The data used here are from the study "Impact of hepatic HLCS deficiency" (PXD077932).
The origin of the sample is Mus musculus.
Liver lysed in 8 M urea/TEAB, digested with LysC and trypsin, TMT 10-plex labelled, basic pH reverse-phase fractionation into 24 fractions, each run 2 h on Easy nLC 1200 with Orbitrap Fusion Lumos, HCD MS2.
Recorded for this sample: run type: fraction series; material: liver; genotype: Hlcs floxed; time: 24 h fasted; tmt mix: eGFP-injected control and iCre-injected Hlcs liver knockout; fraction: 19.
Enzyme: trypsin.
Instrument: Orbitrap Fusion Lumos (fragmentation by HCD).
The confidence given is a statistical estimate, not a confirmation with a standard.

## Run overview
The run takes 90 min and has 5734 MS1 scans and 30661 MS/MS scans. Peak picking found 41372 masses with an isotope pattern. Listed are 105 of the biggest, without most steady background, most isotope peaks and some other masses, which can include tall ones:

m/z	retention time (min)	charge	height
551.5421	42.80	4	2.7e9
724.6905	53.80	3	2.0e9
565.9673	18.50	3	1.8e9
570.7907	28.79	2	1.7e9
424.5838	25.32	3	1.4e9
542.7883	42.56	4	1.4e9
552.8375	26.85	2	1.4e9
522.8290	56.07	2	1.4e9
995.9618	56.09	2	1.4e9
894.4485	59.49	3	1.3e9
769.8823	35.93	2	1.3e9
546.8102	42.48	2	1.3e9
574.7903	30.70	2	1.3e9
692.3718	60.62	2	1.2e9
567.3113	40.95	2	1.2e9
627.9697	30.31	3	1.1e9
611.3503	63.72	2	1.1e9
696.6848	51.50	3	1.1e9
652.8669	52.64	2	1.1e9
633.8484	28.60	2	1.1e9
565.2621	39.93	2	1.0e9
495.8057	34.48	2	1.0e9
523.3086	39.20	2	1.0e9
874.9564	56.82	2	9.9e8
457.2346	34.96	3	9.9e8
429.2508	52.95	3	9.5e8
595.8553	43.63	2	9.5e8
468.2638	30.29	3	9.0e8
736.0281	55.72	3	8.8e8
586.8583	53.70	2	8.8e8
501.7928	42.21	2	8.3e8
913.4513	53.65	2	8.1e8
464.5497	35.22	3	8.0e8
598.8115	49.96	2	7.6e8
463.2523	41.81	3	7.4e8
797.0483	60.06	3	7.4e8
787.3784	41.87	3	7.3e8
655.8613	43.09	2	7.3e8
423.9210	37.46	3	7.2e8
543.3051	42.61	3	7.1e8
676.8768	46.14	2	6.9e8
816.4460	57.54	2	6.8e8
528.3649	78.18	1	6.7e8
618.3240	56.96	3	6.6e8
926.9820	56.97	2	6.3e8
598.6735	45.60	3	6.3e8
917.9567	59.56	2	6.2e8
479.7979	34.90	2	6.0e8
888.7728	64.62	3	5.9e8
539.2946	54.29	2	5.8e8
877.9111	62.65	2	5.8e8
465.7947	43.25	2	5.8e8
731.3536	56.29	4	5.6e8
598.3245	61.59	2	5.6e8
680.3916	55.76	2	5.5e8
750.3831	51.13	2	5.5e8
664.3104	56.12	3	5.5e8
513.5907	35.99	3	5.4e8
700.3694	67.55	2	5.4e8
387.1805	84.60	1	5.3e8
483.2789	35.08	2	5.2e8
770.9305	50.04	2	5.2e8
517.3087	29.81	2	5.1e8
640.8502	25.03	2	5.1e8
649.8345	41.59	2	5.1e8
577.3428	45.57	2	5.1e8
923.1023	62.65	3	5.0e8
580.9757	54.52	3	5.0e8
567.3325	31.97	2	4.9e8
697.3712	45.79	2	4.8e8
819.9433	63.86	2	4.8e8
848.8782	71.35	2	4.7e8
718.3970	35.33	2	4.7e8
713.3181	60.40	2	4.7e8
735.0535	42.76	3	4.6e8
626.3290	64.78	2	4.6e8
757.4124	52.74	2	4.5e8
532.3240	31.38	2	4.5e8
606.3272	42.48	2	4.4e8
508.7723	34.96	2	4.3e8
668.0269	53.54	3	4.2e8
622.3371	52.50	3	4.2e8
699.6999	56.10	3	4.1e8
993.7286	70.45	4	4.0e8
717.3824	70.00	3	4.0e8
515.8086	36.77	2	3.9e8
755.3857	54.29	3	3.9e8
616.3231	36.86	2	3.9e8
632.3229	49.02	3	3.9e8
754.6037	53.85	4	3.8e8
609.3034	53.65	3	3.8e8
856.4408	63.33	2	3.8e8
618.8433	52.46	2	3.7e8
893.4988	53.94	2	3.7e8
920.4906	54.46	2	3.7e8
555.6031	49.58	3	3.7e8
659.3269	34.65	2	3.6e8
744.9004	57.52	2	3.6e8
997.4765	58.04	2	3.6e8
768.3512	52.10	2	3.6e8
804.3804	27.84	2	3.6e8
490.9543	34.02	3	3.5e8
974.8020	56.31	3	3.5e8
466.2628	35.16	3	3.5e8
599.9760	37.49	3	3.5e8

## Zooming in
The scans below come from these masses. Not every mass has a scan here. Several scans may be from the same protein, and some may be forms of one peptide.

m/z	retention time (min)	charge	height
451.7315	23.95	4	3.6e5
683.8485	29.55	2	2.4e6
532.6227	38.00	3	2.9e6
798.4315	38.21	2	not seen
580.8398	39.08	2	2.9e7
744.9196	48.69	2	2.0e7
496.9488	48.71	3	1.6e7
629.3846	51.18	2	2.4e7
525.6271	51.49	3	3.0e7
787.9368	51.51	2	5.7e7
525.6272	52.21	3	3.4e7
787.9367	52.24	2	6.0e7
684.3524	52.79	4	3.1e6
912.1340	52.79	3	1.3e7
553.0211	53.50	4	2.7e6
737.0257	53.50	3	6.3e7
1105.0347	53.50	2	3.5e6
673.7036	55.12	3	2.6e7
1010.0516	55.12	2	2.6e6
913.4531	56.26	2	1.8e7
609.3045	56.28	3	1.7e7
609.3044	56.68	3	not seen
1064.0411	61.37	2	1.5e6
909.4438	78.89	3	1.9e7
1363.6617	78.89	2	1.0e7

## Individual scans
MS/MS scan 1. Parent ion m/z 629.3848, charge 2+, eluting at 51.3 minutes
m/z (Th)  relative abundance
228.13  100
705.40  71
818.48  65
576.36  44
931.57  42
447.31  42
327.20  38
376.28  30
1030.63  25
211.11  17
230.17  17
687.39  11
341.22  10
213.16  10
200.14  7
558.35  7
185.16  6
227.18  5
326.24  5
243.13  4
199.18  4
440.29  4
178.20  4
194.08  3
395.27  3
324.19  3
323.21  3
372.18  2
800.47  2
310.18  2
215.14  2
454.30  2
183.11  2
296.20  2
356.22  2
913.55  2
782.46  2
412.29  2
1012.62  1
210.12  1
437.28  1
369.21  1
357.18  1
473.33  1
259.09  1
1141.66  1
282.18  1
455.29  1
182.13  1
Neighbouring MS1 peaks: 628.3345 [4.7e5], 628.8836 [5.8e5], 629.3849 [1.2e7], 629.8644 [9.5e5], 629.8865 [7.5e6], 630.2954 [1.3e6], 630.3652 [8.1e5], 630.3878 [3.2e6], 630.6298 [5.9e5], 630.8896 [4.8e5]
Peak assignments:
m/z 376.28: y1+ +K[TMT6plex]
m/z 447.31: y2+ +A
m/z 576.36: y3+ +E
m/z 705.40: y4+ +E
m/z 818.48: y5+ +L
m/z 931.57: y6+ +L
m/z 1030.63: y7+ +V
m/z 228.13: b2+ +VQ
m/z 327.20: b3+ +V
m/z 440.29: b4+ +L
m/z 558.35: y3-H2O+
m/z 687.39: y4-H2O+
m/z 800.47: y5-H2O+
m/z 913.55: y6-H2O+
m/z 1012.62: y7-H2O+
m/z 1141.66: y8-NH3+
m/z 210.12: b2-H2O+
m/z 211.11: b2-NH3+
m/z 310.18: b3-NH3+
m/z 200.14: a2+
m/z 412.29: a4+
m/z 185.16: int. VL-CO
m/z 199.18: int. LL-CO
m/z 213.16: int. VL
m/z 215.14: int. LE-CO
m/z 227.18: int. LL
m/z 243.13: int. LE
m/z 259.09: int. EE
m/z 326.24: int. VLL
m/z 341.22: int. QVL
m/z 356.22: int. LLE
m/z 372.18: int. LEE
m/z 454.30: int. QVLL
m/z 455.29: int. VLLE
m/z 230.17: tag ion
ID: VQVLLEEAK[TMT6plex] (prob. 99%)
From: Cysteine--tRNA ligase, cytoplasmic (Cars1, Q9ER72)

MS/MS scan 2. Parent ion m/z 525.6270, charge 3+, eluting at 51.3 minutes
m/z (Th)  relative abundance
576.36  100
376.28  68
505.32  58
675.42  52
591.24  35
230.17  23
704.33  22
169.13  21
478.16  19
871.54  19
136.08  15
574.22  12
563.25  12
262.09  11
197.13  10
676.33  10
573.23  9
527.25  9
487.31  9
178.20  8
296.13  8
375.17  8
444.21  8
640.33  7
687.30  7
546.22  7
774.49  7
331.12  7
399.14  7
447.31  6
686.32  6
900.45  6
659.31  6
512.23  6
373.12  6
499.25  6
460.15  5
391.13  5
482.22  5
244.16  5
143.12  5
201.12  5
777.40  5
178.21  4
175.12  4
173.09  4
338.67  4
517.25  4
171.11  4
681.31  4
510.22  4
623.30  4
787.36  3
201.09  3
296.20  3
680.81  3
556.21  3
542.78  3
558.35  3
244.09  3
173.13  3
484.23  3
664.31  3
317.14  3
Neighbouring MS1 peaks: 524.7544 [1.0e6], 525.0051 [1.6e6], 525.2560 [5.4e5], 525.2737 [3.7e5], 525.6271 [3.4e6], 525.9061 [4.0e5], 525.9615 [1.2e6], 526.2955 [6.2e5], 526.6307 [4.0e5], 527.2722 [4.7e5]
Peak assignments:
m/z 376.28: y1+ +K[TMT6plex]
m/z 505.32: y2+ +E
m/z 576.36: y3+ +A
m/z 675.42: y4+ +V
m/z 774.49: y5+ +V
m/z 871.54: y6+ +P
m/z 201.12: b2+ +IS
m/z 444.21: b4+ +EN
m/z 591.24: b5+ +M[Oxidation]
m/z 704.33: b6+ +I
m/z 900.45: b8+ +PV
m/z 487.31: y2-H2O+
m/z 244.16: y2-H2O++
m/z 558.35: y3-H2O+
m/z 527.25: b5-CH4SO+
m/z 573.23: b5-H2O+
m/z 574.22: b5-NH3+
m/z 640.33: b6-CH4SO+
m/z 686.32: b6-H2O+
m/z 687.30: b6-NH3+
m/z 173.13: a2+
m/z 563.25: a5+
m/z 676.33: a6+
m/z 143.12: int. VA-CO
m/z 169.13: int. PV-CO
m/z 171.11: int. VA
m/z 173.09: int. AE-CO
m/z 197.13: int. PV
m/z 201.09: int. AE
m/z 244.09: int. EN
m/z 262.09: int. NM[Oxidation]
m/z 296.20: int. PVV
m/z 331.12: int. SEN
m/z 373.12: int. ENM[Oxidation]-H2O
m/z 375.17: int. NM[Oxidation]I
m/z 391.13: int. ENM[Oxidation]
m/z 478.16: int. SENM[Oxidation]
m/z 230.17: tag ion
ID: ISENM[Oxidation]IPVVAEK[TMT6plex] (prob. 99%)
From: Carboxylesterase 1D (Ces1d, Q8VCT4)

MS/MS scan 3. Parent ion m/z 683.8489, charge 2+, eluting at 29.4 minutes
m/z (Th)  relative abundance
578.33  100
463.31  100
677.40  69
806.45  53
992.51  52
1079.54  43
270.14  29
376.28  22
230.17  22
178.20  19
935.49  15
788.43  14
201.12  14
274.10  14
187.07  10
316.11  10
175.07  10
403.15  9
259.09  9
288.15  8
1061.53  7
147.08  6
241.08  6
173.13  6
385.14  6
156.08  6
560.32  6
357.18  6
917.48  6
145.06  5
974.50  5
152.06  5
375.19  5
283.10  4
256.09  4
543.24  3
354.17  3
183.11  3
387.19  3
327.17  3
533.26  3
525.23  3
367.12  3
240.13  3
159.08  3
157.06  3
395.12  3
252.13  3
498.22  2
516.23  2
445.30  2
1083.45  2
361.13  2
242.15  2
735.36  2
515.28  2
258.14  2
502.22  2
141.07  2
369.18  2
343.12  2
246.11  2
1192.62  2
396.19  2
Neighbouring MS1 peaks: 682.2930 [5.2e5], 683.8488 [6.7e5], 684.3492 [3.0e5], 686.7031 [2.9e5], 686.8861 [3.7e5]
Peak assignments:
m/z 376.28: y1+ +K[TMT6plex]
m/z 463.31: y2+ +S
m/z 578.33: y3+ +D
m/z 677.40: y4+ +V
m/z 806.45: y5+ +E
m/z 935.49: y6+ +E
m/z 992.51: y7+ +G
m/z 1079.54: y8+ +S
m/z 1192.62: y9+ +L
m/z 175.07: b2+ +SS
m/z 288.15: b3+ +L
m/z 375.19: b4+ +S
m/z 445.30: y2-H2O+
m/z 560.32: y3-H2O+
m/z 788.43: y5-H2O+
m/z 917.48: y6-H2O+
m/z 974.50: y7-H2O+
m/z 1061.53: y8-H2O+
m/z 157.06: b2-H2O+
m/z 270.14: b3-H2O+
m/z 357.18: b4-H2O+
m/z 543.24: b6-H2O+
m/z 147.08: a2+
m/z 145.06: int. SG
m/z 159.08: int. GE-CO
m/z 173.13: int. SL-CO
m/z 183.11: int. SL-H2O
m/z 187.07: int. GE
m/z 201.12: int. SL
m/z 240.13: int. LSG-H2O
m/z 241.08: int. EE-H2O
m/z 256.09: int. SGE-H2O
m/z 258.14: int. LSG
m/z 259.09: int. EE
m/z 274.10: int. SGE
m/z 316.11: int. GEE
m/z 387.19: int. LSGE
m/z 403.15: int. SGEE
m/z 230.17: tag ion
ID: SSLSGEEVDSK[TMT6plex] (prob. 99%)
From: Cysteine--tRNA ligase, cytoplasmic (Cars1, Q9ER72)

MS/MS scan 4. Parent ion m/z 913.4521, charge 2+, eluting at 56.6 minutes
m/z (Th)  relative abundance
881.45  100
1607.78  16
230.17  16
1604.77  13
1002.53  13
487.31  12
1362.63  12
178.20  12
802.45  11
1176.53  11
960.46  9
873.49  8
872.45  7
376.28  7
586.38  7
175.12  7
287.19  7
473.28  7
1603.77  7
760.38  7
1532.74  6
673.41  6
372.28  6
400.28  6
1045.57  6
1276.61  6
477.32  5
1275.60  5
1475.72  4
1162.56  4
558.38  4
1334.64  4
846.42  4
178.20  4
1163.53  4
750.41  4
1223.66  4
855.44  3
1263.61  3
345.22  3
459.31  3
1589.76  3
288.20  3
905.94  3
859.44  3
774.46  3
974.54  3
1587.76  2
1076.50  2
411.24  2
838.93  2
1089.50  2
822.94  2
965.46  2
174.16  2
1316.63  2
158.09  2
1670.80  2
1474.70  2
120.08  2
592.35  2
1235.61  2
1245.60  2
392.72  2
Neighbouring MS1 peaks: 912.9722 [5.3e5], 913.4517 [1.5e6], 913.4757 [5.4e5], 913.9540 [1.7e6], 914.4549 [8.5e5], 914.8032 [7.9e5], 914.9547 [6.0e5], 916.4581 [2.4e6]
Peak assignments:
m/z 175.12: y1+ +R
m/z 288.20: y2+ +L
m/z 345.22: y3+ +G
m/z 287.19: b1+ +[TMT6plex]-G
m/z 400.28: b2+ +L
m/z 487.31: b3+ +S
m/z 586.38: b4+ +V
m/z 673.41: b5+ +S
m/z 802.45: b6+ +E
m/z 873.49: b7+ +A
m/z 1002.53: b8+ +E
m/z 1162.56: b9+ +C[Carbamidomethyl]
m/z 1263.61: b10+ +T
m/z 1334.64: b11+ +A
m/z 158.09: y1-NH3+
m/z 760.38: y7-CH4SO+
m/z 960.46: y9-CH4SO+
m/z 1089.50: y10-CH4SO+
m/z 1176.53: y11-CH4SO+
m/z 1275.60: y12-CH4SO+
m/z 1362.63: y13-CH4SO+
m/z 1475.72: y14-CH4SO+
m/z 1245.60: b10-H2O+
m/z 1316.63: b11-H2O+
m/z 1474.70: b13-CH4SO+
m/z 372.28: a2+
m/z 459.31: a3+
m/z 558.38: a4+
m/z 774.46: a6+
m/z 974.54: a8+
m/z 1235.61: a10+
m/z 881.45: parent-CH4SO++
m/z 230.17: tag ion
m/z 1276.61: y12-CH4SO+ iso1
ID: [TMT6plex]-GLSVSEAEC[Carbamidomethyl]TAM[Oxidation]GLR (prob. 99%)
From: Mitochondrial amidoxime-reducing component 1 (Mtarc1, Q9CW42)

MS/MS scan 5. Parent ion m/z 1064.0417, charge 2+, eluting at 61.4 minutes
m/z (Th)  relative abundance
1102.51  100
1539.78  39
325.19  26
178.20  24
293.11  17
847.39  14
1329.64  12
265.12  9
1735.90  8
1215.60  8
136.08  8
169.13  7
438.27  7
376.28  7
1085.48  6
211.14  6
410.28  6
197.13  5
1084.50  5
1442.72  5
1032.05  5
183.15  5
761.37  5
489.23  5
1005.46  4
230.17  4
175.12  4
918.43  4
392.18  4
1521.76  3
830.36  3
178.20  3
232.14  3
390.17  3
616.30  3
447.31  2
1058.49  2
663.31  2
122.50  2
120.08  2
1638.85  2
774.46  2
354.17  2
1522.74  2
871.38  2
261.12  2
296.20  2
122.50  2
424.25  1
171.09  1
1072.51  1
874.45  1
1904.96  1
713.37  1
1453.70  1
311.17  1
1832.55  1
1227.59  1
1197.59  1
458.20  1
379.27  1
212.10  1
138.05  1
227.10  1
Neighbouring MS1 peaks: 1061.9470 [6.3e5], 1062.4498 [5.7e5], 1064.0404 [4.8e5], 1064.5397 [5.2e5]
Peak assignments:
m/z 175.12: y1+ +R
m/z 232.14: y2+ +G
m/z 663.31: y6+
m/z 847.39: y8+ +PS
m/z 918.43: y9+ +A
m/z 1005.46: y10+ +S
m/z 1102.51: y11+ +P
m/z 1215.60: y12+ +I
m/z 1329.64: y13+ +N
m/z 1442.72: y14+ +L
m/z 1539.78: y15+ +P
m/z 1638.85: y16+ +V
m/z 1735.90: y17+ +P
m/z 293.11: b2+ +YE
m/z 392.18: b3+ +V
m/z 489.23: b4+ +P
m/z 458.20: y4-NH3+
m/z 830.36: y8-NH3+
m/z 1084.50: y11-H2O+
m/z 1085.48: y11-NH3+
m/z 1197.59: y12-H2O+
m/z 1521.76: y15-H2O+
m/z 1522.74: y15-NH3+
m/z 265.12: a2+
m/z 169.13: int. VP-CO
m/z 183.15: int. PL-CO
m/z 197.13: int. VP
m/z 211.14: int. PL
m/z 296.20: int. VPV
m/z 325.19: int. PLN
m/z 424.25: int. VPLN
m/z 438.27: int. PLNI
m/z 136.08: imm(Y)
ID: YEVPVPLNIPSAPSSTNEGR (prob. 99%)
From: Sucrase-isomaltase, intestinal (Mgam, A0A571BF69)

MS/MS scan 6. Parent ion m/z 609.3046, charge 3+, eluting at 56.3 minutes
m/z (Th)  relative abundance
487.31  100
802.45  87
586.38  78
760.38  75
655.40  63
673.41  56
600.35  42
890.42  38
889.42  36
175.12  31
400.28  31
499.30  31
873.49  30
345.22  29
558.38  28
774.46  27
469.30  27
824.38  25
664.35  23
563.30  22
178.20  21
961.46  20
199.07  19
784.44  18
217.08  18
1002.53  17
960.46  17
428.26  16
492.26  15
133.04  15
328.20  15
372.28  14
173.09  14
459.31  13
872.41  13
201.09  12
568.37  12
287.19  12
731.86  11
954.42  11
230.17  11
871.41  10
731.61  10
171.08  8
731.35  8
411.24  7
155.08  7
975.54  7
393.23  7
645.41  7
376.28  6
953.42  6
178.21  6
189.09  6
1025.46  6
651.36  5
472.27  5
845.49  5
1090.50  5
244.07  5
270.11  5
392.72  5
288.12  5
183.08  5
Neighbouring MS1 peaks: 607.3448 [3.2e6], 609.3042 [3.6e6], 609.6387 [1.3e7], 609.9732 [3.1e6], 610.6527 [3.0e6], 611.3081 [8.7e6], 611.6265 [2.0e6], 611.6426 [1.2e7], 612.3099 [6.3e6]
The same neutral mass as scan 4, at another charge and at about the same time. The peaks in common include scan 4's b3+, b4+, b5+, b6+, b7+, b8+, y1+ and y3+.
Peak assignments:
m/z 175.12: y1+ +R
m/z 345.22: y3+ +GL
m/z 492.26: y4+ +M[Oxidation]
m/z 563.30: y5+ +A
m/z 664.35: y6+ +T
m/z 824.38: y7+ +C[Carbamidomethyl]
m/z 953.42: y8+ +E
m/z 287.19: b1+ +[TMT6plex]-G
m/z 400.28: b2+ +L
m/z 487.31: b3+ +S
m/z 586.38: b4+ +V
m/z 673.41: b5+ +S
m/z 802.45: b6+ +E
m/z 873.49: b7+ +A
m/z 1002.53: b8+ +E
m/z 328.20: y3-NH3+
m/z 428.26: y4-CH4SO+
m/z 499.30: y5-CH4SO+
m/z 600.35: y6-CH4SO+
m/z 760.38: y7-CH4SO+
m/z 889.42: y8-CH4SO+
m/z 960.46: y9-CH4SO+
m/z 469.30: b3-H2O+
m/z 568.37: b4-H2O+
m/z 655.40: b5-H2O+
m/z 784.44: b6-H2O+
m/z 372.28: a2+
m/z 459.31: a3+
m/z 558.38: a4+
m/z 645.41: a5+
m/z 774.46: a6+
m/z 845.49: a7+
m/z 155.08: int. TA-H2O
m/z 173.09: int. TA
m/z 183.08: int. EA-H2O
m/z 189.09: int. SE-CO
m/z 199.07: int. SE-H2O
m/z 201.09: int. EA
m/z 217.08: int. SE
m/z 270.11: int. SEA-H2O
m/z 288.12: int. SEA
m/z 133.04: imm(C(cam))
m/z 230.17: tag ion
m/z 890.42: y8-CH4SO+ iso1
m/z 961.46: y9-CH4SO+ iso1
ID: [TMT6plex]-GLSVSEAEC[Carbamidomethyl]TAM[Oxidation]GLR (prob. 99%)
From: Mitochondrial amidoxime-reducing component 1 (Mtarc1, Q9CW42)

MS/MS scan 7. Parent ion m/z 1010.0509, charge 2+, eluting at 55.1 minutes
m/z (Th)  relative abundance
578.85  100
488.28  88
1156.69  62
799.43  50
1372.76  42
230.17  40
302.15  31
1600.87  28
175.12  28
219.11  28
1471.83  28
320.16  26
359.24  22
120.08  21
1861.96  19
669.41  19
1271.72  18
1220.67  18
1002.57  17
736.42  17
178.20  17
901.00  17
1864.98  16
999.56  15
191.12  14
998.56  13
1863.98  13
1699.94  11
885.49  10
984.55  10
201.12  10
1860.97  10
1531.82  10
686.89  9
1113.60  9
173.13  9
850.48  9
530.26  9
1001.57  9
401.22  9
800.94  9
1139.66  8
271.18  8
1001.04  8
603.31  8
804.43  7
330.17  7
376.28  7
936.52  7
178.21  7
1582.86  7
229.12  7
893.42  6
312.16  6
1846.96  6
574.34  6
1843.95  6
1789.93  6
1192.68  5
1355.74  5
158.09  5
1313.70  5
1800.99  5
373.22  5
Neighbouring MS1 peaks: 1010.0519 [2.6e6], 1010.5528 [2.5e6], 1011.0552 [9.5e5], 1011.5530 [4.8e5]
Peak assignments:
m/z 175.12: y1+ +R
m/z 359.24: y3+ +AL
m/z 488.28: y4+ +E
m/z 603.31: y5+ +D
m/z 799.43: y7+ +PV
m/z 1156.69: y8+ +K[TMT6plex]
m/z 578.85: y8++
m/z 1271.72: y9+ +D
m/z 1372.76: y10+ +T
m/z 686.89: y10++
m/z 1471.83: y11+ +V
m/z 736.42: y11++
m/z 1600.87: y12+ +E
m/z 800.94: y12++
m/z 1699.94: y13+ +V
m/z 850.48: y13++
m/z 1800.99: y14+ +T
m/z 901.00: y14++
m/z 936.52: y15++ +A
m/z 219.11: b2+ +FA
m/z 320.16: b3+ +T
m/z 1220.67: b9+
m/z 1531.82: b12+ +PVD
m/z 158.09: y1-NH3+
m/z 271.18: y2-NH3+
m/z 1139.66: y8-NH3+
m/z 1355.74: y10-NH3+
m/z 1582.86: y12-H2O+
m/z 302.15: b3-H2O+
m/z 401.22: b4-H2O+
m/z 530.26: b5-H2O+
m/z 191.12: a2+
m/z 1192.68: a9+
m/z 1001.04: parent-H2O++
m/z 173.13: int. TV-CO
m/z 201.12: int. TV
m/z 229.12: int. VE
m/z 312.16: int. PVD
m/z 330.17: int. TVE
m/z 574.34: int. TDK[TMT6plex]
m/z 669.41: int. DK[TMT6plex]PV
m/z 120.08: imm(F)
m/z 230.17: tag ion
ID: FATVEVTDK[TMT6plex]PVDEALR (prob. 99%)
From: Heme-binding protein 1 (Hebp1, Q9R257)

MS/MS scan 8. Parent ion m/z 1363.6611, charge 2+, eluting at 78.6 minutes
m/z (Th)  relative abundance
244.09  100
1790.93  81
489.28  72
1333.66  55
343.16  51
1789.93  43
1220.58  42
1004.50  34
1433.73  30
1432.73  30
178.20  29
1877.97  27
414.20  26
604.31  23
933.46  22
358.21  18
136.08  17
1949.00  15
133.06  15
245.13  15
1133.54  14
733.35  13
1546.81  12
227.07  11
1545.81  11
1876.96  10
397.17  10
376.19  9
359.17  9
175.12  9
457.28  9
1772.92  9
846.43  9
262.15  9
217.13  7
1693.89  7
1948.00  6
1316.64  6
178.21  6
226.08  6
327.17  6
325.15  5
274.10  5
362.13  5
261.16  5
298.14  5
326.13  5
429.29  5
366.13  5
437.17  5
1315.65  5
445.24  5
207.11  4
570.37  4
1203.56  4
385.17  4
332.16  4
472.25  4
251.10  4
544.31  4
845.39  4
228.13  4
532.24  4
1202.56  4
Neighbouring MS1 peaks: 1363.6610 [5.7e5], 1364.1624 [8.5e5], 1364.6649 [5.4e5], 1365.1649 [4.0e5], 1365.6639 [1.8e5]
Peak assignments:
m/z 175.12: y1+ +R
m/z 262.15: y2+ +S
m/z 376.19: y3+ +N
m/z 489.28: y4+ +L
m/z 604.31: y5+ +D
m/z 733.35: y6+ +E
m/z 846.43: y7+ +L
m/z 933.46: y8+ +S
m/z 1004.50: y9+ +A
m/z 1133.54: y10+ +E
m/z 1220.58: y11+ +S
m/z 1333.66: y12+ +L
m/z 1432.73: y13+ +V
m/z 1545.81: y14+ +L
m/z 1789.93: y16+ +PF
m/z 1876.96: y17+ +S
m/z 1948.00: y18+ +A
m/z 244.09: b2+ +DQ
m/z 343.16: b3+ +V
m/z 414.20: b4+ +A
m/z 359.17: y3-NH3+
m/z 472.25: y4-NH3+
m/z 1202.56: y11-H2O+
m/z 1315.65: y12-H2O+
m/z 1316.64: y12-NH3+
m/z 1772.92: y16-NH3+
m/z 226.08: b2-H2O+
m/z 227.07: b2-NH3+
m/z 325.15: b3-H2O+
m/z 326.13: b3-NH3+
m/z 397.17: b4-NH3+
m/z 217.13: int. PF-CO
m/z 228.13: int. QV
m/z 245.13: int. PF
m/z 251.10: int. YS
m/z 261.16: int. FL
m/z 274.10: int. SDA
m/z 332.16: int. SPF
m/z 358.21: int. PFL
m/z 366.13: int. YSD
m/z 437.17: int. AYSD
m/z 445.24: int. SPFL
m/z 457.28: int. PFLV
m/z 570.37: int. PFLVL
m/z 136.08: imm(Y)
m/z 1203.56: y11-H2O+ iso1
m/z 1433.73: y13+ iso1
m/z 1546.81: y14+ iso1
m/z 1790.93: y16+ iso1
ID: DQVAYSDASPFLVLSEASLEDLNSR (prob. 99%)
From: Mitochondrial amidoxime-reducing component 1 (Mtarc1, Q9CW42)

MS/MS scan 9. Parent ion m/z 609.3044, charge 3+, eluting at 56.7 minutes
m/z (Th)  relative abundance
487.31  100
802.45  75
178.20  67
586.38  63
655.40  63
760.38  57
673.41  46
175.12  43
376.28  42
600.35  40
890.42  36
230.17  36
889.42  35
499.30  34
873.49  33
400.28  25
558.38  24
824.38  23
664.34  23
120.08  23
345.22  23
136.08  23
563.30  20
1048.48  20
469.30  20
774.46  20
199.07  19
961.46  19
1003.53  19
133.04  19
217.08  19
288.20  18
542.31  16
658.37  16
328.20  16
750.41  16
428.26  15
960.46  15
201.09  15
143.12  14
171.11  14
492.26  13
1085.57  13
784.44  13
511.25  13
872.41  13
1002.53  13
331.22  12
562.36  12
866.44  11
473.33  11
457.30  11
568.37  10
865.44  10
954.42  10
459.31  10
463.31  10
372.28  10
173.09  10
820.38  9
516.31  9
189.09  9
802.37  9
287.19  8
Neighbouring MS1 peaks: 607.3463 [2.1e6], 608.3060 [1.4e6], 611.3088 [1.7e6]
The same precursor as scan 6 and at about the same time. Shared peaks include that scan's b7+, b8+, y1+, y3+, y4+, y5+, y6+ and y7+.
Peak assignments:
m/z 175.12: y1+ +R
m/z 288.20: y2+ +L
m/z 345.22: y3+ +G
m/z 492.26: y4+ +M[Oxidation]
m/z 563.30: y5+ +A
m/z 664.34: y6+ +T
m/z 824.38: y7+ +C[Carbamidomethyl]
m/z 287.19: b1+ +[TMT6plex]-G
m/z 400.28: b2+ +L
m/z 487.31: b3+ +S
m/z 586.38: b4+ +V
m/z 673.41: b5+ +S
m/z 802.45: b6+ +E
m/z 873.49: b7+ +A
m/z 1002.53: b8+ +E
m/z 328.20: y3-NH3+
m/z 428.26: y4-CH4SO+
m/z 499.30: y5-CH4SO+
m/z 600.35: y6-CH4SO+
m/z 760.38: y7-CH4SO+
m/z 889.42: y8-CH4SO+
m/z 960.46: y9-CH4SO+
m/z 469.30: b3-H2O+
m/z 568.37: b4-H2O+
m/z 655.40: b5-H2O+
m/z 784.44: b6-H2O+
m/z 372.28: a2+
m/z 459.31: a3+
m/z 558.38: a4+
m/z 774.46: a6+
m/z 143.12: int. GL-CO
m/z 171.11: int. GL
m/z 173.09: int. TA
m/z 189.09: int. SE-CO
m/z 199.07: int. SE-H2O
m/z 201.09: int. EA
m/z 217.08: int. SE
m/z 133.04: imm(C(cam))
m/z 230.17: tag ion
m/z 890.42: y8-CH4SO+ iso1
ID: [TMT6plex]-GLSVSEAEC[Carbamidomethyl]TAM[Oxidation]GLR (prob. 99%)
From: Mitochondrial amidoxime-reducing component 1 (Mtarc1, Q9CW42)

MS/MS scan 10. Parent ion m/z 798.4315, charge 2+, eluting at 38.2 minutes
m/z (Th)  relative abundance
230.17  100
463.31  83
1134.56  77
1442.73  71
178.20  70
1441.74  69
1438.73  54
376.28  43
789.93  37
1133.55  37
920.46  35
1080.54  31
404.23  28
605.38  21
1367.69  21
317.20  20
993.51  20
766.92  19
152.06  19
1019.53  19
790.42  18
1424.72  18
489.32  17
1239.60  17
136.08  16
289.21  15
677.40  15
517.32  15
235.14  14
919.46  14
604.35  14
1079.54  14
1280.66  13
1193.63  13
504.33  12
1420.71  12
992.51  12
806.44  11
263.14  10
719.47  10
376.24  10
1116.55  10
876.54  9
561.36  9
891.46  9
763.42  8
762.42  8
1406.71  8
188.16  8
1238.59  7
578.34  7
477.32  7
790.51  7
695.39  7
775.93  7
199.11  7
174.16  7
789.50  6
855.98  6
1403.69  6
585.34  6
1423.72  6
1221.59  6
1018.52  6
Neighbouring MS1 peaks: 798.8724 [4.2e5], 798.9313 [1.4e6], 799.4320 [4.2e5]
Compared with scan 3, this peptide measures about 229.17 Da heavier. Recurring here: that scan's y1+, y2+, y3+, y4+, y5+, y7+ and y8+. Moved by the same mass: scan 3's b2+ to 404.23, b3+ to 517.32, b4+ to 604.35.
Peak assignments:
m/z 376.28: y1+ +K[TMT6plex]
m/z 463.31: y2+ +S
m/z 578.34: y3+ +D
m/z 677.40: y4+ +V
m/z 806.44: y5+ +E
m/z 992.51: y7+ +GE
m/z 1079.54: y8+ +S
m/z 317.20: b1+ +[TMT6plex]-S
m/z 404.23: b2+ +S
m/z 517.32: b3+ +L
m/z 604.35: b4+ +S
m/z 790.42: b6+ +GE
m/z 919.46: b7+ +E
m/z 1018.52: b8+ +V
m/z 1133.55: b9+ +D
m/z 289.21: a1+
m/z 376.24: a2+
m/z 489.32: a3+
m/z 762.42: a6+
m/z 891.46: a7+
m/z 230.17: tag ion
ID: [TMT6plex]-SSLSGEEVDSK[TMT6plex] (prob. 99%)
From: Cysteine--tRNA ligase, cytoplasmic (Cars1, Q9ER72)

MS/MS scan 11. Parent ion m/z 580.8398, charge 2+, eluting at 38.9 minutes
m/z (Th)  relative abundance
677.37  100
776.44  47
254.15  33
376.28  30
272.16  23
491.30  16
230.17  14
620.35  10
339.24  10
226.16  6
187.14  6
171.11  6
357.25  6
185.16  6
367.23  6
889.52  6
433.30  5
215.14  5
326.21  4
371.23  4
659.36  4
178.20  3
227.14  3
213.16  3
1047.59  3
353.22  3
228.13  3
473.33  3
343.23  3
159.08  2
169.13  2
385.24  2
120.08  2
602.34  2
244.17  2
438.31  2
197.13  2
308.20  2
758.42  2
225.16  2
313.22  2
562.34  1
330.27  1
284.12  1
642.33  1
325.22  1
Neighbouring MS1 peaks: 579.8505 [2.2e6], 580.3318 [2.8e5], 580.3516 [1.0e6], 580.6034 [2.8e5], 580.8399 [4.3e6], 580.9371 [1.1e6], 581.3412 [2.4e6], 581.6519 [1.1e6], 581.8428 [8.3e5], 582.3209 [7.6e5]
Peak assignments:
m/z 376.28: y1+ +K[TMT6plex]
m/z 491.30: y2+ +D
m/z 620.35: y3+ +E
m/z 677.37: y4+ +G
m/z 776.44: y5+ +V
m/z 889.52: y6+ +L
m/z 1047.59: y8+ +GT
m/z 171.11: b2+ +IG
m/z 272.16: b3+ +T
m/z 385.24: b4+ +L
m/z 602.34: y3-H2O+
m/z 659.36: y4-H2O+
m/z 758.42: y5-H2O+
m/z 254.15: b3-H2O+
m/z 367.23: b4-H2O+
m/z 244.17: a3+
m/z 357.25: a4+
m/z 159.08: int. GT
m/z 185.16: int. LV-CO
m/z 187.14: int. TL-CO
m/z 197.13: int. TL-H2O
m/z 213.16: int. LV
m/z 215.14: int. TL
m/z 371.23: int. GTLV
m/z 230.17: tag ion
ID: IGTLVGEDK[TMT6plex] (prob. 99%)
From: NADH dehydrogenase [ubiquinone] 1 alpha subcomplex subunit 12 (Ndufa12, Q7TMF3)

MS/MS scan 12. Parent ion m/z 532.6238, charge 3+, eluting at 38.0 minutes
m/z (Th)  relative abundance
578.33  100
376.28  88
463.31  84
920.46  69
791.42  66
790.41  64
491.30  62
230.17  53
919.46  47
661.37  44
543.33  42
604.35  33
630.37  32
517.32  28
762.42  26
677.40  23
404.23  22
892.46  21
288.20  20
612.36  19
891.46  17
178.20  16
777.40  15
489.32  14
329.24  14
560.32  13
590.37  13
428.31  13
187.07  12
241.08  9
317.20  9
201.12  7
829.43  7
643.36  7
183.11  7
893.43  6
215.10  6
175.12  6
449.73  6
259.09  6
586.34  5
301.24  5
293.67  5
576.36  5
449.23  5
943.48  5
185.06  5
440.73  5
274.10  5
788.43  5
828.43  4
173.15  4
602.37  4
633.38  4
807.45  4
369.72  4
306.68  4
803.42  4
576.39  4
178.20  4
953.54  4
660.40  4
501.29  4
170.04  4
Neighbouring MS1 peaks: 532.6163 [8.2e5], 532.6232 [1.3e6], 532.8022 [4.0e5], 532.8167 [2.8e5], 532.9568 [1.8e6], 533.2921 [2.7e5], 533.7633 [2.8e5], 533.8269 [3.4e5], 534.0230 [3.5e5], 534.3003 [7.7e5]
Same neutral mass as scan 10, at another charge and at about the same time. The peaks in common include that scan's b3+, b4+, b6+, b7+, y1+, y2+, y3+ and y4+.
Peak assignments:
m/z 376.28: y1+ +K[TMT6plex]
m/z 463.31: y2+ +S
m/z 578.33: y3+ +D
m/z 677.40: y4+ +V
m/z 317.20: b1+ +[TMT6plex]-S
m/z 404.23: b2+ +S
m/z 517.32: b3+ +L
m/z 604.35: b4+ +S
m/z 661.37: b5+ +G
m/z 790.41: b6+ +E
m/z 919.46: b7+ +E
m/z 560.32: y3-H2O+
m/z 788.43: y5-H2O+
m/z 586.34: b4-H2O+
m/z 643.36: b5-H2O+
m/z 489.32: a3+
m/z 576.36: a4+
m/z 633.38: a5+
m/z 762.42: a6+
m/z 891.46: a7+
m/z 183.11: int. SL-H2O
m/z 187.07: int. GE
m/z 201.12: int. SL
m/z 215.10: int. VD
m/z 241.08: int. EE-H2O
m/z 259.09: int. EE
m/z 274.10: int. SGE
m/z 230.17: tag ion
ID: [TMT6plex]-SSLSGEEVDSK[TMT6plex] (prob. 99%)
From: Cysteine--tRNA ligase, cytoplasmic (Cars1, Q9ER72)
Likely co-fragmented peptide: [TMT6plex]-VVDSM[Oxidation]DNVDK[TMT6plex]/3 at m/z 532.62, with b2+ 428.31, y2+ 491.30, b3+ 543.33, y3+ 590.37, b4+ 630.37, b5+ 777.40

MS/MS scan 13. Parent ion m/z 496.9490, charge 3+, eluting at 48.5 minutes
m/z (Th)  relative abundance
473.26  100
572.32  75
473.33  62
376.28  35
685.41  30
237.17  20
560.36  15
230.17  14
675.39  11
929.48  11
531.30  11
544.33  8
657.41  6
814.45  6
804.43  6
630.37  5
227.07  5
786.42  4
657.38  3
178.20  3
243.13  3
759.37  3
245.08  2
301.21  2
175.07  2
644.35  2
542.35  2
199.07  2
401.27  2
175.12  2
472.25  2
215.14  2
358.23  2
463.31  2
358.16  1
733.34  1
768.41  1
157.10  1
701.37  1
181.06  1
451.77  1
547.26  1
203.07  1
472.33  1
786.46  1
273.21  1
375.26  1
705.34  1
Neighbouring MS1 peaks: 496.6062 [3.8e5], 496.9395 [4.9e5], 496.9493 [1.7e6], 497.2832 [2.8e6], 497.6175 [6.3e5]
Peak assignments:
m/z 376.28: y1+ +K[TMT6plex]
m/z 473.33: y2+ +P
m/z 237.17: y2++
m/z 560.36: y3+ +S
m/z 675.39: y4+ +D
m/z 804.43: y5+ +E
m/z 301.21: b1+ +[TMT6plex]-A
m/z 358.23: b2+ +G
m/z 473.26: b3+ +D
m/z 572.32: b4+ +V
m/z 685.41: b5+ +L
m/z 814.45: b6+ +E
m/z 929.48: b7+ +D
m/z 542.35: y3-H2O+
m/z 657.38: y4-H2O+
m/z 786.42: y5-H2O+
m/z 273.21: a1+
m/z 544.33: a4+
m/z 657.41: a5+
m/z 786.46: a6+
m/z 175.07: int. DS-CO
m/z 203.07: int. DS
m/z 215.14: int. LE-CO
m/z 227.07: int. ED-H2O
m/z 243.13: int. LE
m/z 245.08: int. ED
m/z 358.16: int. LED
m/z 230.17: tag ion
ID: [TMT6plex]-AGDVLEDSPK[TMT6plex] (prob. 99%)
From: Hepatoma-derived growth factor (Hdgf, P51859)
Likely co-fragmented peptide: [TMT6plex]-VSDVVDGNIQGR/3 at m/z 496.61, with y1+ 175.12, b3+ 531.30, b4+ 630.37, y6+ 644.35, y7+ 759.37

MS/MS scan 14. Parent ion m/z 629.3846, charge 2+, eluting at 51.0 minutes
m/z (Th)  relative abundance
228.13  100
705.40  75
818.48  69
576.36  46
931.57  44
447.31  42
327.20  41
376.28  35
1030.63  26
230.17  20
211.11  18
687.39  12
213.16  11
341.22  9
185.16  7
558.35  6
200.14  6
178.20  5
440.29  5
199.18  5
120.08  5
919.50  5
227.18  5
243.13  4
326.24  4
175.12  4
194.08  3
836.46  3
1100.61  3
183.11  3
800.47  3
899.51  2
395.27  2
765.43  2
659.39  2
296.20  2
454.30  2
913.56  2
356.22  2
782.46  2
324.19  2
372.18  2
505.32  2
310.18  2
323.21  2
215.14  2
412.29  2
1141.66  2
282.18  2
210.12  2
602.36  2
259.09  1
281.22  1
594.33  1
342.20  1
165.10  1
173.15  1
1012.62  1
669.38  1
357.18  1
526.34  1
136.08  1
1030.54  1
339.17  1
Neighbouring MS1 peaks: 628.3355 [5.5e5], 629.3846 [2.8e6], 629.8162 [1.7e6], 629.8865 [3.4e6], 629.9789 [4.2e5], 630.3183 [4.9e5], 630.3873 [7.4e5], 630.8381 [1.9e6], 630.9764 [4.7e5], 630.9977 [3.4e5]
The same precursor as scan 1 and at about the same time. The peaks in common include scan 1's b4+, y1+, y2+, y3+, y4+, y5+, y6+ and y7+.
Peak assignments:
m/z 376.28: y1+ +K[TMT6plex]
m/z 447.31: y2+ +A
m/z 576.36: y3+ +E
m/z 705.40: y4+ +E
m/z 818.48: y5+ +L
m/z 931.57: y6+ +L
m/z 1030.63: y7+ +V
m/z 228.13: b2+ +VQ
m/z 327.20: b3+ +V
m/z 440.29: b4+ +L
m/z 558.35: y3-H2O+
m/z 687.39: y4-H2O+
m/z 800.47: y5-H2O+
m/z 913.56: y6-H2O+
m/z 1012.62: y7-H2O+
m/z 1141.66: y8-NH3+
m/z 210.12: b2-H2O+
m/z 211.11: b2-NH3+
m/z 310.18: b3-NH3+
m/z 200.14: a2+
m/z 412.29: a4+
m/z 185.16: int. VL-CO
m/z 199.18: int. LL-CO
m/z 213.16: int. VL
m/z 215.14: int. LE-CO
m/z 227.18: int. LL
m/z 243.13: int. LE
m/z 259.09: int. EE
m/z 326.24: int. VLL
m/z 341.22: int. QVL
m/z 356.22: int. LLE
m/z 372.18: int. LEE
m/z 454.30: int. QVLL
m/z 230.17: tag ion
ID: VQVLLEEAK[TMT6plex] (prob. 99%)
From: Cysteine--tRNA ligase, cytoplasmic (Cars1, Q9ER72)

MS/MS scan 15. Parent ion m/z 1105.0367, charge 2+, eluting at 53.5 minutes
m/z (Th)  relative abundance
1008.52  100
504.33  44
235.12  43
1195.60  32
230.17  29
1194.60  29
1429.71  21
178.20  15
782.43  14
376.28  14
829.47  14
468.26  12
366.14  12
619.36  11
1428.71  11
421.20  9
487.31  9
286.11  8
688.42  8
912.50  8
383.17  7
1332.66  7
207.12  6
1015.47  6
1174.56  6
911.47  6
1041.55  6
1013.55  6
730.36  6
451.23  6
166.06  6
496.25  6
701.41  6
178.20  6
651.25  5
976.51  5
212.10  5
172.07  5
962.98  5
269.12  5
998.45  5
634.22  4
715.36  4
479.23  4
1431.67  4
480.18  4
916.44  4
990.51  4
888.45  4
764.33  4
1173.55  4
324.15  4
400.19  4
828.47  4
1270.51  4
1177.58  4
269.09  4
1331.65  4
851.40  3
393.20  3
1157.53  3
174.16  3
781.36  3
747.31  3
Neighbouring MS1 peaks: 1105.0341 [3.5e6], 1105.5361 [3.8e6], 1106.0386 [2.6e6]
Peak assignments:
m/z 376.28: y1+ +K[TMT6plex]
m/z 504.33: y2+ +Q
m/z 619.36: y3+ +D
m/z 782.43: y4+ +Y
m/z 911.47: y5+ +E
m/z 1008.52: y6+ +P
m/z 1194.60: y7+ +W
m/z 1331.65: y8+ +H
m/z 1428.71: y9+ +P
m/z 172.07: b2+ +NG
m/z 286.11: b3+ +N
m/z 383.17: b4+ +P
m/z 781.36: b9+
m/z 1015.47: b11+ +PH
m/z 487.31: y2-NH3+
m/z 990.51: y6-H2O+
m/z 1177.58: y7-NH3+
m/z 269.09: b3-NH3+
m/z 366.14: b4-NH3+
m/z 480.18: b5-NH3+
m/z 651.25: b8-NH3+
m/z 764.33: b9-NH3+
m/z 998.45: b11-NH3+
m/z 207.12: int. PH-CO
m/z 212.10: int. NP
m/z 235.12: int. PH
m/z 269.12: int. GNP
m/z 324.15: int. HW
m/z 421.20: int. PHW
m/z 496.25: int. PNGGGL
m/z 230.17: tag ion
m/z 1195.60: y7+ iso1
ID: NGNPNGGGLPHWPEYDQK[TMT6plex] (prob. 99%)
From: Carboxylesterase 1D (Ces1d, Q8VCT4)

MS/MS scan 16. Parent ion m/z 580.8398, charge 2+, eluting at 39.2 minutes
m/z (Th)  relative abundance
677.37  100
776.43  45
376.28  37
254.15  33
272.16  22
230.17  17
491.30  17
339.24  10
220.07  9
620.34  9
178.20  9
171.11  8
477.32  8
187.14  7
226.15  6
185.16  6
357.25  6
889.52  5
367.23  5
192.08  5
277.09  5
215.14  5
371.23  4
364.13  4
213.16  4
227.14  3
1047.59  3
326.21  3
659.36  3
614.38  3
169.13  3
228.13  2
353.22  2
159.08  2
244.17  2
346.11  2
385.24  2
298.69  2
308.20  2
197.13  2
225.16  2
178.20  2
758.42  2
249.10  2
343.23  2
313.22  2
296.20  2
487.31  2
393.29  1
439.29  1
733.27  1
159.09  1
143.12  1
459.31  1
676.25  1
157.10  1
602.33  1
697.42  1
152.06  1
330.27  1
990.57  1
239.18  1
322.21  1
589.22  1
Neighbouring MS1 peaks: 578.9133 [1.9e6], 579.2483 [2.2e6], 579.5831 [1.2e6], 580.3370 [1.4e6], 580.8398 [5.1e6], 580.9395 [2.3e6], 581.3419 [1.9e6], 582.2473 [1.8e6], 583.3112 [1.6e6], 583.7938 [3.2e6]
The same precursor as scan 11 and at about the same time. The peaks in common include that scan's b4+, y1+, y2+, y3+, y4+, y5+, y6+ and y8+.
Peak assignments:
m/z 376.28: y1+ +K[TMT6plex]
m/z 491.30: y2+ +D
m/z 620.34: y3+ +E
m/z 677.37: y4+ +G
m/z 776.43: y5+ +V
m/z 889.52: y6+ +L
m/z 990.57: y7+ +T
m/z 1047.59: y8+ +G
m/z 171.11: b2+ +IG
m/z 272.16: b3+ +T
m/z 385.24: b4+ +L
m/z 602.33: y3-H2O+
m/z 659.36: y4-H2O+
m/z 758.42: y5-H2O+
m/z 254.15: b3-H2O+
m/z 367.23: b4-H2O+
m/z 143.12: a2+
m/z 244.17: a3+
m/z 357.25: a4+
m/z 157.10: int. VG
m/z 159.08: int. GT
m/z 185.16: int. LV-CO
m/z 187.14: int. TL-CO
m/z 197.13: int. TL-H2O
m/z 213.16: int. LV
m/z 215.14: int. TL
m/z 371.23: int. GTLV
m/z 230.17: tag ion
ID: IGTLVGEDK[TMT6plex] (prob. 99%)
From: NADH dehydrogenase [ubiquinone] 1 alpha subcomplex subunit 12 (Ndufa12, Q7TMF3)

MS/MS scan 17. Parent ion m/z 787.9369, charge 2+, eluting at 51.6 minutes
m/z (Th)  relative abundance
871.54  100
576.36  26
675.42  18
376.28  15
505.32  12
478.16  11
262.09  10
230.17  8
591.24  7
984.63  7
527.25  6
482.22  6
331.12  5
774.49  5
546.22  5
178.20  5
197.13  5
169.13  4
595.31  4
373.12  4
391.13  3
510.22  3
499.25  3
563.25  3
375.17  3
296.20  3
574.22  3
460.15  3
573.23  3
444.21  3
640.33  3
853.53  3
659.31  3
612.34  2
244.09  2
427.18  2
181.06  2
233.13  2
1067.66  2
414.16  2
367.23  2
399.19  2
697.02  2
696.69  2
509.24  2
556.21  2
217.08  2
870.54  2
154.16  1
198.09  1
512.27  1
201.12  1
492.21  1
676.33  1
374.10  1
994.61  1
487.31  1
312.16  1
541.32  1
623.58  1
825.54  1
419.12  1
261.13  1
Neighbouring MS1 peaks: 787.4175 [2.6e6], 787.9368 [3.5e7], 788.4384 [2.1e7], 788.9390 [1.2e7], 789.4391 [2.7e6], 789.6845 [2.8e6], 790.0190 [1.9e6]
Same neutral mass as scan 2, at another charge and at about the same time. The peaks in common include that scan's b4+, b5+, y1+, y2+, y3+, y4+, y5+ and y6+.
Peak assignments:
m/z 376.28: y1+ +K[TMT6plex]
m/z 505.32: y2+ +E
m/z 576.36: y3+ +A
m/z 675.42: y4+ +V
m/z 774.49: y5+ +V
m/z 871.54: y6+ +P
m/z 984.63: y7+ +I
m/z 201.12: b2+ +IS
m/z 444.21: b4+ +EN
m/z 591.24: b5+ +M[Oxidation]
m/z 487.31: y2-H2O+
m/z 853.53: y6-H2O+
m/z 1067.66: y8-CH4SO+
m/z 312.16: b3-H2O+
m/z 427.18: b4-NH3+
m/z 527.25: b5-CH4SO+
m/z 573.23: b5-H2O+
m/z 574.22: b5-NH3+
m/z 640.33: b6-CH4SO+
m/z 563.25: a5+
m/z 169.13: int. PV-CO
m/z 197.13: int. PV
m/z 217.08: int. SE
m/z 233.13: int. M[Oxidation]I-CO
m/z 244.09: int. EN
m/z 261.13: int. M[Oxidation]I
m/z 262.09: int. NM[Oxidation]
m/z 296.20: int. PVV
m/z 331.12: int. SEN
m/z 367.23: int. PVVA
m/z 373.12: int. ENM[Oxidation]-H2O
m/z 375.17: int. NM[Oxidation]I
m/z 391.13: int. ENM[Oxidation]
m/z 478.16: int. SENM[Oxidation]
m/z 230.17: tag ion
ID: ISENM[Oxidation]IPVVAEK[TMT6plex] (prob. 99%)
From: Carboxylesterase 1D (Ces1d, Q8VCT4)

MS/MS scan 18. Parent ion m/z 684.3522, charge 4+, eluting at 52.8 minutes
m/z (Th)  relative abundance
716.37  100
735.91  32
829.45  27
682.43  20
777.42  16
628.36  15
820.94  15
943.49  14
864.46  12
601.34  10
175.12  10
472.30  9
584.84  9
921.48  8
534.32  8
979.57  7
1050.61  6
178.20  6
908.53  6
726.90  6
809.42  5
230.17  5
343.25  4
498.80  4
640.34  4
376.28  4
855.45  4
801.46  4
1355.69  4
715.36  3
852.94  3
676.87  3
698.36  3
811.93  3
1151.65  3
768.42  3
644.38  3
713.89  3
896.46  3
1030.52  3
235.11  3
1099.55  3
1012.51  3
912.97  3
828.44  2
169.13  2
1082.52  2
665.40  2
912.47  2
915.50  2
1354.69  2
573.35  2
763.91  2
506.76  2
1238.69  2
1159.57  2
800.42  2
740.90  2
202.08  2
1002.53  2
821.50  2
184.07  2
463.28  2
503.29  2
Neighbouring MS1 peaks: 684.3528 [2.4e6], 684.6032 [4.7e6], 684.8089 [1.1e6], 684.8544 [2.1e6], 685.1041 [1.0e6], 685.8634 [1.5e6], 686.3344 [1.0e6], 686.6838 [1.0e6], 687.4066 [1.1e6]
Peak assignments:
m/z 175.12: y1+ +R
m/z 682.43: y6+
m/z 463.28: y8++ +SR
m/z 498.80: y9++ +A
m/z 534.32: y10++ +A
m/z 584.84: y11++ +T
m/z 628.36: y12++ +S
m/z 735.91: y14++ +TN
m/z 809.42: y15++ +M[Oxidation]
m/z 852.94: y16++ +S
m/z 896.46: y17++ +S
m/z 343.25: b1+ +[TMT6plex]-L
m/z 472.30: b2+ +E
m/z 601.34: b3+ +E
m/z 716.37: b4+ +D
m/z 829.45: b5+ +I
m/z 943.49: b6+ +N
m/z 1030.52: b7+ +S
m/z 665.40: y6-NH3+
m/z 821.50: y7-NH3+
m/z 908.53: y8-NH3+
m/z 979.57: y9-NH3+
m/z 1050.61: y10-NH3+
m/z 1151.65: y11-NH3+
m/z 1238.69: y12-NH3+
m/z 676.87: y13-NH3++
m/z 726.90: y14-H2O++
m/z 777.42: y15-CH4SO++
m/z 800.42: y15-H2O++
m/z 820.94: y16-CH4SO++
m/z 864.46: y17-CH4SO++
m/z 698.36: b4-H2O+
m/z 1012.51: b7-H2O+
m/z 1099.55: b8-H2O+
m/z 573.35: a3+
m/z 801.46: a5+
m/z 915.50: a6+
m/z 1002.53: a7+
m/z 184.07: int. NS-H2O
m/z 202.08: int. NS
m/z 230.17: tag ion
ID: [TMT6plex]-LEEDINSSM[Oxidation]TNSTAASRPPVTLR (prob. 99%)
From: Poly(rC)-binding protein 1 (Pcbp1, P60335)

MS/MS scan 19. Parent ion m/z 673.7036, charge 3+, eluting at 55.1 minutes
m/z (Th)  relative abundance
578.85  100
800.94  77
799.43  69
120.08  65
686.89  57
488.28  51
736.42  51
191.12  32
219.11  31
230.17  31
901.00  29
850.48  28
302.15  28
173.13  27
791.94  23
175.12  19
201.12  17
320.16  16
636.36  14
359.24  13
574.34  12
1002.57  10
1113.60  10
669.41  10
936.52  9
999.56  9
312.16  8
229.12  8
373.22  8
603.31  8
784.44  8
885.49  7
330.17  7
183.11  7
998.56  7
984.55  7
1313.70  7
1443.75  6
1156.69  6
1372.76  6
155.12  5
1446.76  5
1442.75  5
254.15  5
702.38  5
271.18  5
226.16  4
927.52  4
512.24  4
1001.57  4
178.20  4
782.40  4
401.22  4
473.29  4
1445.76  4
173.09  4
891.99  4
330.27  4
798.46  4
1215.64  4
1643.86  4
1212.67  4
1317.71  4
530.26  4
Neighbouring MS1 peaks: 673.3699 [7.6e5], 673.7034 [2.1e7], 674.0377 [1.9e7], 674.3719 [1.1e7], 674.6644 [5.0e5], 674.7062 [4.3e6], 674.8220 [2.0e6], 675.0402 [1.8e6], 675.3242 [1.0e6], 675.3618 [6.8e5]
The same neutral mass as scan 7, in a different charge state and at about the same time. Recurring here: that scan's y8++, y10+, y10++, y11++, y12++, y13++, y14++ and y15++.
Peak assignments:
m/z 175.12: y1+ +R
m/z 359.24: y3+ +AL
m/z 488.28: y4+ +E
m/z 603.31: y5+ +D
m/z 702.38: y6+ +V
m/z 799.43: y7+ +P
m/z 1156.69: y8+ +K[TMT6plex]
m/z 578.85: y8++
m/z 636.36: y9++ +D
m/z 1372.76: y10+ +T
m/z 686.89: y10++
m/z 736.42: y11++ +V
m/z 800.94: y12++ +E
m/z 850.48: y13++ +V
m/z 901.00: y14++ +T
m/z 936.52: y15++ +A
m/z 219.11: b2+ +FA
m/z 320.16: b3+ +T
m/z 271.18: y2-NH3+
m/z 782.40: y7-NH3+
m/z 791.94: y12-H2O++
m/z 891.99: y14-H2O++
m/z 927.52: y15-H2O++
m/z 302.15: b3-H2O+
m/z 401.22: b4-H2O+
m/z 530.26: b5-H2O+
m/z 191.12: a2+
m/z 173.09: int. AT
m/z 173.13: int. TV-CO
m/z 183.11: int. TV-H2O
m/z 201.12: int. TV
m/z 229.12: int. VE
m/z 312.16: int. PVD
m/z 330.17: int. TVE
m/z 473.29: int. DK[TMT6plex]
m/z 512.24: int. PVDEA
m/z 574.34: int. TDK[TMT6plex]
m/z 669.41: int. DK[TMT6plex]PV
m/z 120.08: imm(F)
m/z 230.17: tag ion
ID: FATVEVTDK[TMT6plex]PVDEALR (prob. 99%)
From: Heme-binding protein 1 (Hebp1, Q9R257)

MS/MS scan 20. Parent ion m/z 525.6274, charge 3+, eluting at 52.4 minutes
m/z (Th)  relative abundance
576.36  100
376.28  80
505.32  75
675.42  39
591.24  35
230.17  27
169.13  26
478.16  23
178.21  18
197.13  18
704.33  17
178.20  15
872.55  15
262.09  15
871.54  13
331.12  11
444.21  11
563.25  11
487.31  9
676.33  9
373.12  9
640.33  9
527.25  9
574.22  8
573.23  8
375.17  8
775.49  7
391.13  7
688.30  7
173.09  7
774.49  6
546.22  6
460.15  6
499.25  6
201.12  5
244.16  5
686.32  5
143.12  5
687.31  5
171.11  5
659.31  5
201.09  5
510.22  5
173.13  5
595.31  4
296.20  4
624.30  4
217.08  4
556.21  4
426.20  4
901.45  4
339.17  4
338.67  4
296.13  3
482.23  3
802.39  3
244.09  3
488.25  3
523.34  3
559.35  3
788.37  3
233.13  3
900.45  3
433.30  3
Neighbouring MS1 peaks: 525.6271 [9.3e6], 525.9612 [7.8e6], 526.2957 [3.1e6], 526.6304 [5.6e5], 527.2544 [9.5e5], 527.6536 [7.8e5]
Same neutral mass as scan 17, at another charge. Shared peaks include scan 17's b4+, b5+, y1+, y2+, y3+, y4+, y5+ and y6+.
Peak assignments:
m/z 376.28: y1+ +K[TMT6plex]
m/z 505.32: y2+ +E
m/z 576.36: y3+ +A
m/z 675.42: y4+ +V
m/z 774.49: y5+ +V
m/z 871.54: y6+ +P
m/z 201.12: b2+ +IS
m/z 444.21: b4+ +EN
m/z 591.24: b5+ +M[Oxidation]
m/z 704.33: b6+ +I
m/z 900.45: b8+ +PV
m/z 487.31: y2-H2O+
m/z 244.16: y2-H2O++
m/z 426.20: b4-H2O+
m/z 527.25: b5-CH4SO+
m/z 573.23: b5-H2O+
m/z 574.22: b5-NH3+
m/z 640.33: b6-CH4SO+
m/z 686.32: b6-H2O+
m/z 687.31: b6-NH3+
m/z 173.13: a2+
m/z 563.25: a5+
m/z 676.33: a6+
m/z 143.12: int. VA-CO
m/z 169.13: int. PV-CO
m/z 171.11: int. VA
m/z 173.09: int. AE-CO
m/z 197.13: int. PV
m/z 201.09: int. AE
m/z 217.08: int. SE
m/z 244.09: int. EN
m/z 262.09: int. NM[Oxidation]
m/z 296.20: int. PVV
m/z 331.12: int. SEN
m/z 373.12: int. ENM[Oxidation]-H2O
m/z 375.17: int. NM[Oxidation]I
m/z 391.13: int. ENM[Oxidation]
m/z 478.16: int. SENM[Oxidation]
m/z 230.17: tag ion
ID: ISENM[Oxidation]IPVVAEK[TMT6plex] (prob. 99%)
From: Carboxylesterase 1D (Ces1d, Q8VCT4)

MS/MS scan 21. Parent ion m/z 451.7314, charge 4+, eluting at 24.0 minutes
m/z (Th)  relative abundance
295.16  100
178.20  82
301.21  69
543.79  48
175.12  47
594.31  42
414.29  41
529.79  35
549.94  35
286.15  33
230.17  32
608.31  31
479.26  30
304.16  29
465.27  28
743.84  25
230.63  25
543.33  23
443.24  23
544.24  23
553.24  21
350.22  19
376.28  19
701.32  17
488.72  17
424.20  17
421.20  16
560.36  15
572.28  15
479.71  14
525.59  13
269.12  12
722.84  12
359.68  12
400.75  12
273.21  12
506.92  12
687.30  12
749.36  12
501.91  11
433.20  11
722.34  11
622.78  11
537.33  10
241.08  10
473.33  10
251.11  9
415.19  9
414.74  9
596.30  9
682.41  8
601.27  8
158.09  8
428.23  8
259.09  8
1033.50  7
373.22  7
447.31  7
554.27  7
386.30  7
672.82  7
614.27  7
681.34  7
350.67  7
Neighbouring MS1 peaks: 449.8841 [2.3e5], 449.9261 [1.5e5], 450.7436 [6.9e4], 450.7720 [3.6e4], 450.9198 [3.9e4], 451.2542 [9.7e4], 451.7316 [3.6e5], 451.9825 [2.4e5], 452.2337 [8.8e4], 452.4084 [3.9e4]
Peak assignments:
m/z 175.12: y1+ +R
m/z 304.16: y2+ +E
m/z 230.63: y3++ +R
m/z 295.16: y4++ +E
m/z 359.68: y5++ +E
m/z 424.20: y6++ +E
m/z 488.72: y7++ +E
m/z 553.24: y8++ +E
m/z 421.20: y9+++ +R
m/z 501.91: y11+++ +LE
m/z 301.21: b1+ +[TMT6plex]-A
m/z 414.29: b2+ +L
m/z 543.33: b3+ +E
m/z 350.22: b4++ +R
m/z 414.74: b5++ +E
m/z 479.26: b6++ +E
m/z 543.79: b7++ +E
m/z 608.31: b8++ +E
m/z 672.82: b9++ +E
m/z 158.09: y1-NH3+
m/z 286.15: y2-H2O+
m/z 443.24: y3-NH3+
m/z 572.28: y4-NH3+
m/z 701.32: y5-NH3+
m/z 350.67: y5-H2O++
m/z 415.19: y6-H2O++
m/z 479.71: y7-H2O++
m/z 544.24: y8-H2O++
m/z 622.78: y9-NH3++
m/z 687.30: y10-NH3++
m/z 743.84: y11-NH3++
m/z 682.41: b4-NH3+
m/z 273.21: a1+
m/z 386.30: a2+
m/z 241.08: int. EE-H2O
m/z 259.09: int. EE
m/z 230.17: tag ion
ID: [TMT6plex]-ALEREEEEERER (prob. 99%)
From: Pre-mRNA-processing factor 40 homolog B (Prpf40b, Q80W14)

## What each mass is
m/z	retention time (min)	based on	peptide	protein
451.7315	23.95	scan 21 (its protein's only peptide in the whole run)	[TMT6plex]-ALEREEEEERER	Prpf40b (rests on one peptide)
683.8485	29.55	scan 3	SSLSGEEVDSK[TMT6plex]	Cars1
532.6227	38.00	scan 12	[TMT6plex]-SSLSGEEVDSK[TMT6plex]	Cars1
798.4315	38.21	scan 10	[TMT6plex]-SSLSGEEVDSK[TMT6plex]	Cars1
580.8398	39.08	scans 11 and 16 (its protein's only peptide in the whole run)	IGTLVGEDK[TMT6plex]	Ndufa12 (rests on one peptide)
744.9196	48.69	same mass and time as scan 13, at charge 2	[TMT6plex]-AGDVLEDSPK[TMT6plex]	Hdgf
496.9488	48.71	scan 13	[TMT6plex]-AGDVLEDSPK[TMT6plex]	Hdgf
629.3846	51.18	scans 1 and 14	VQVLLEEAK[TMT6plex]	Cars1
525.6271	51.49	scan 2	ISENM[Oxidation]IPVVAEK[TMT6plex]	Ces1d
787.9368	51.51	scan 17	ISENM[Oxidation]IPVVAEK[TMT6plex]	Ces1d
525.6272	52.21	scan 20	ISENM[Oxidation]IPVVAEK[TMT6plex]	Ces1d
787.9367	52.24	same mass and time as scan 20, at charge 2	ISENM[Oxidation]IPVVAEK[TMT6plex]	Ces1d
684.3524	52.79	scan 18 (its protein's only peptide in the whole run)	[TMT6plex]-LEEDINSSM[Oxidation]TNSTAASRPPVTLR	Pcbp1 (rests on one peptide)
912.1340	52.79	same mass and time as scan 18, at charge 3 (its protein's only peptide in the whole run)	[TMT6plex]-LEEDINSSM[Oxidation]TNSTAASRPPVTLR	Pcbp1 (rests on one peptide)
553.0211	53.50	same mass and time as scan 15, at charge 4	NGNPNGGGLPHWPEYDQK[TMT6plex]	Ces1d
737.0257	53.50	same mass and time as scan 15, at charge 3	NGNPNGGGLPHWPEYDQK[TMT6plex]	Ces1d
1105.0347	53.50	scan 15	NGNPNGGGLPHWPEYDQK[TMT6plex]	Ces1d
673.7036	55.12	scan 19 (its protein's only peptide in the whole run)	FATVEVTDK[TMT6plex]PVDEALR	Hebp1 (rests on one peptide)
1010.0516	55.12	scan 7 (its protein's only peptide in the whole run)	FATVEVTDK[TMT6plex]PVDEALR	Hebp1 (rests on one peptide)
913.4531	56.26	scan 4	[TMT6plex]-GLSVSEAEC[Carbamidomethyl]TAM[Oxidation]GLR	Mtarc1
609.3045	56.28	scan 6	[TMT6plex]-GLSVSEAEC[Carbamidomethyl]TAM[Oxidation]GLR	Mtarc1
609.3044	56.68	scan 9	[TMT6plex]-GLSVSEAEC[Carbamidomethyl]TAM[Oxidation]GLR	Mtarc1
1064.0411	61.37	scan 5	YEVPVPLNIPSAPSSTNEGR	Mgam
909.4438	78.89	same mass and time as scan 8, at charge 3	DQVAYSDASPFLVLSEASLEDLNSR	Mtarc1
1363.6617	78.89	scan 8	DQVAYSDASPFLVLSEASLEDLNSR	Mtarc1

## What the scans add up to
- Scans 1, 3, 10, 12 and 14: 2 peptides of Cysteine--tRNA ligase, cytoplasmic (Cars1, Q9ER72). These scans cover residues 255-274 of its 831 residues.
- Scans 2, 15, 17 and 20: 2 peptides of Carboxylesterase 1D (Ces1d, Q8VCT4). These scans cover residues 389-400 and 504-521 of its 565 residues.
- Scans 4, 6, 8 and 9: 2 peptides of Mitochondrial amidoxime-reducing component 1 (Mtarc1, Q9CW42). These scans cover residues 74-88 and 206-230 of its 340 residues.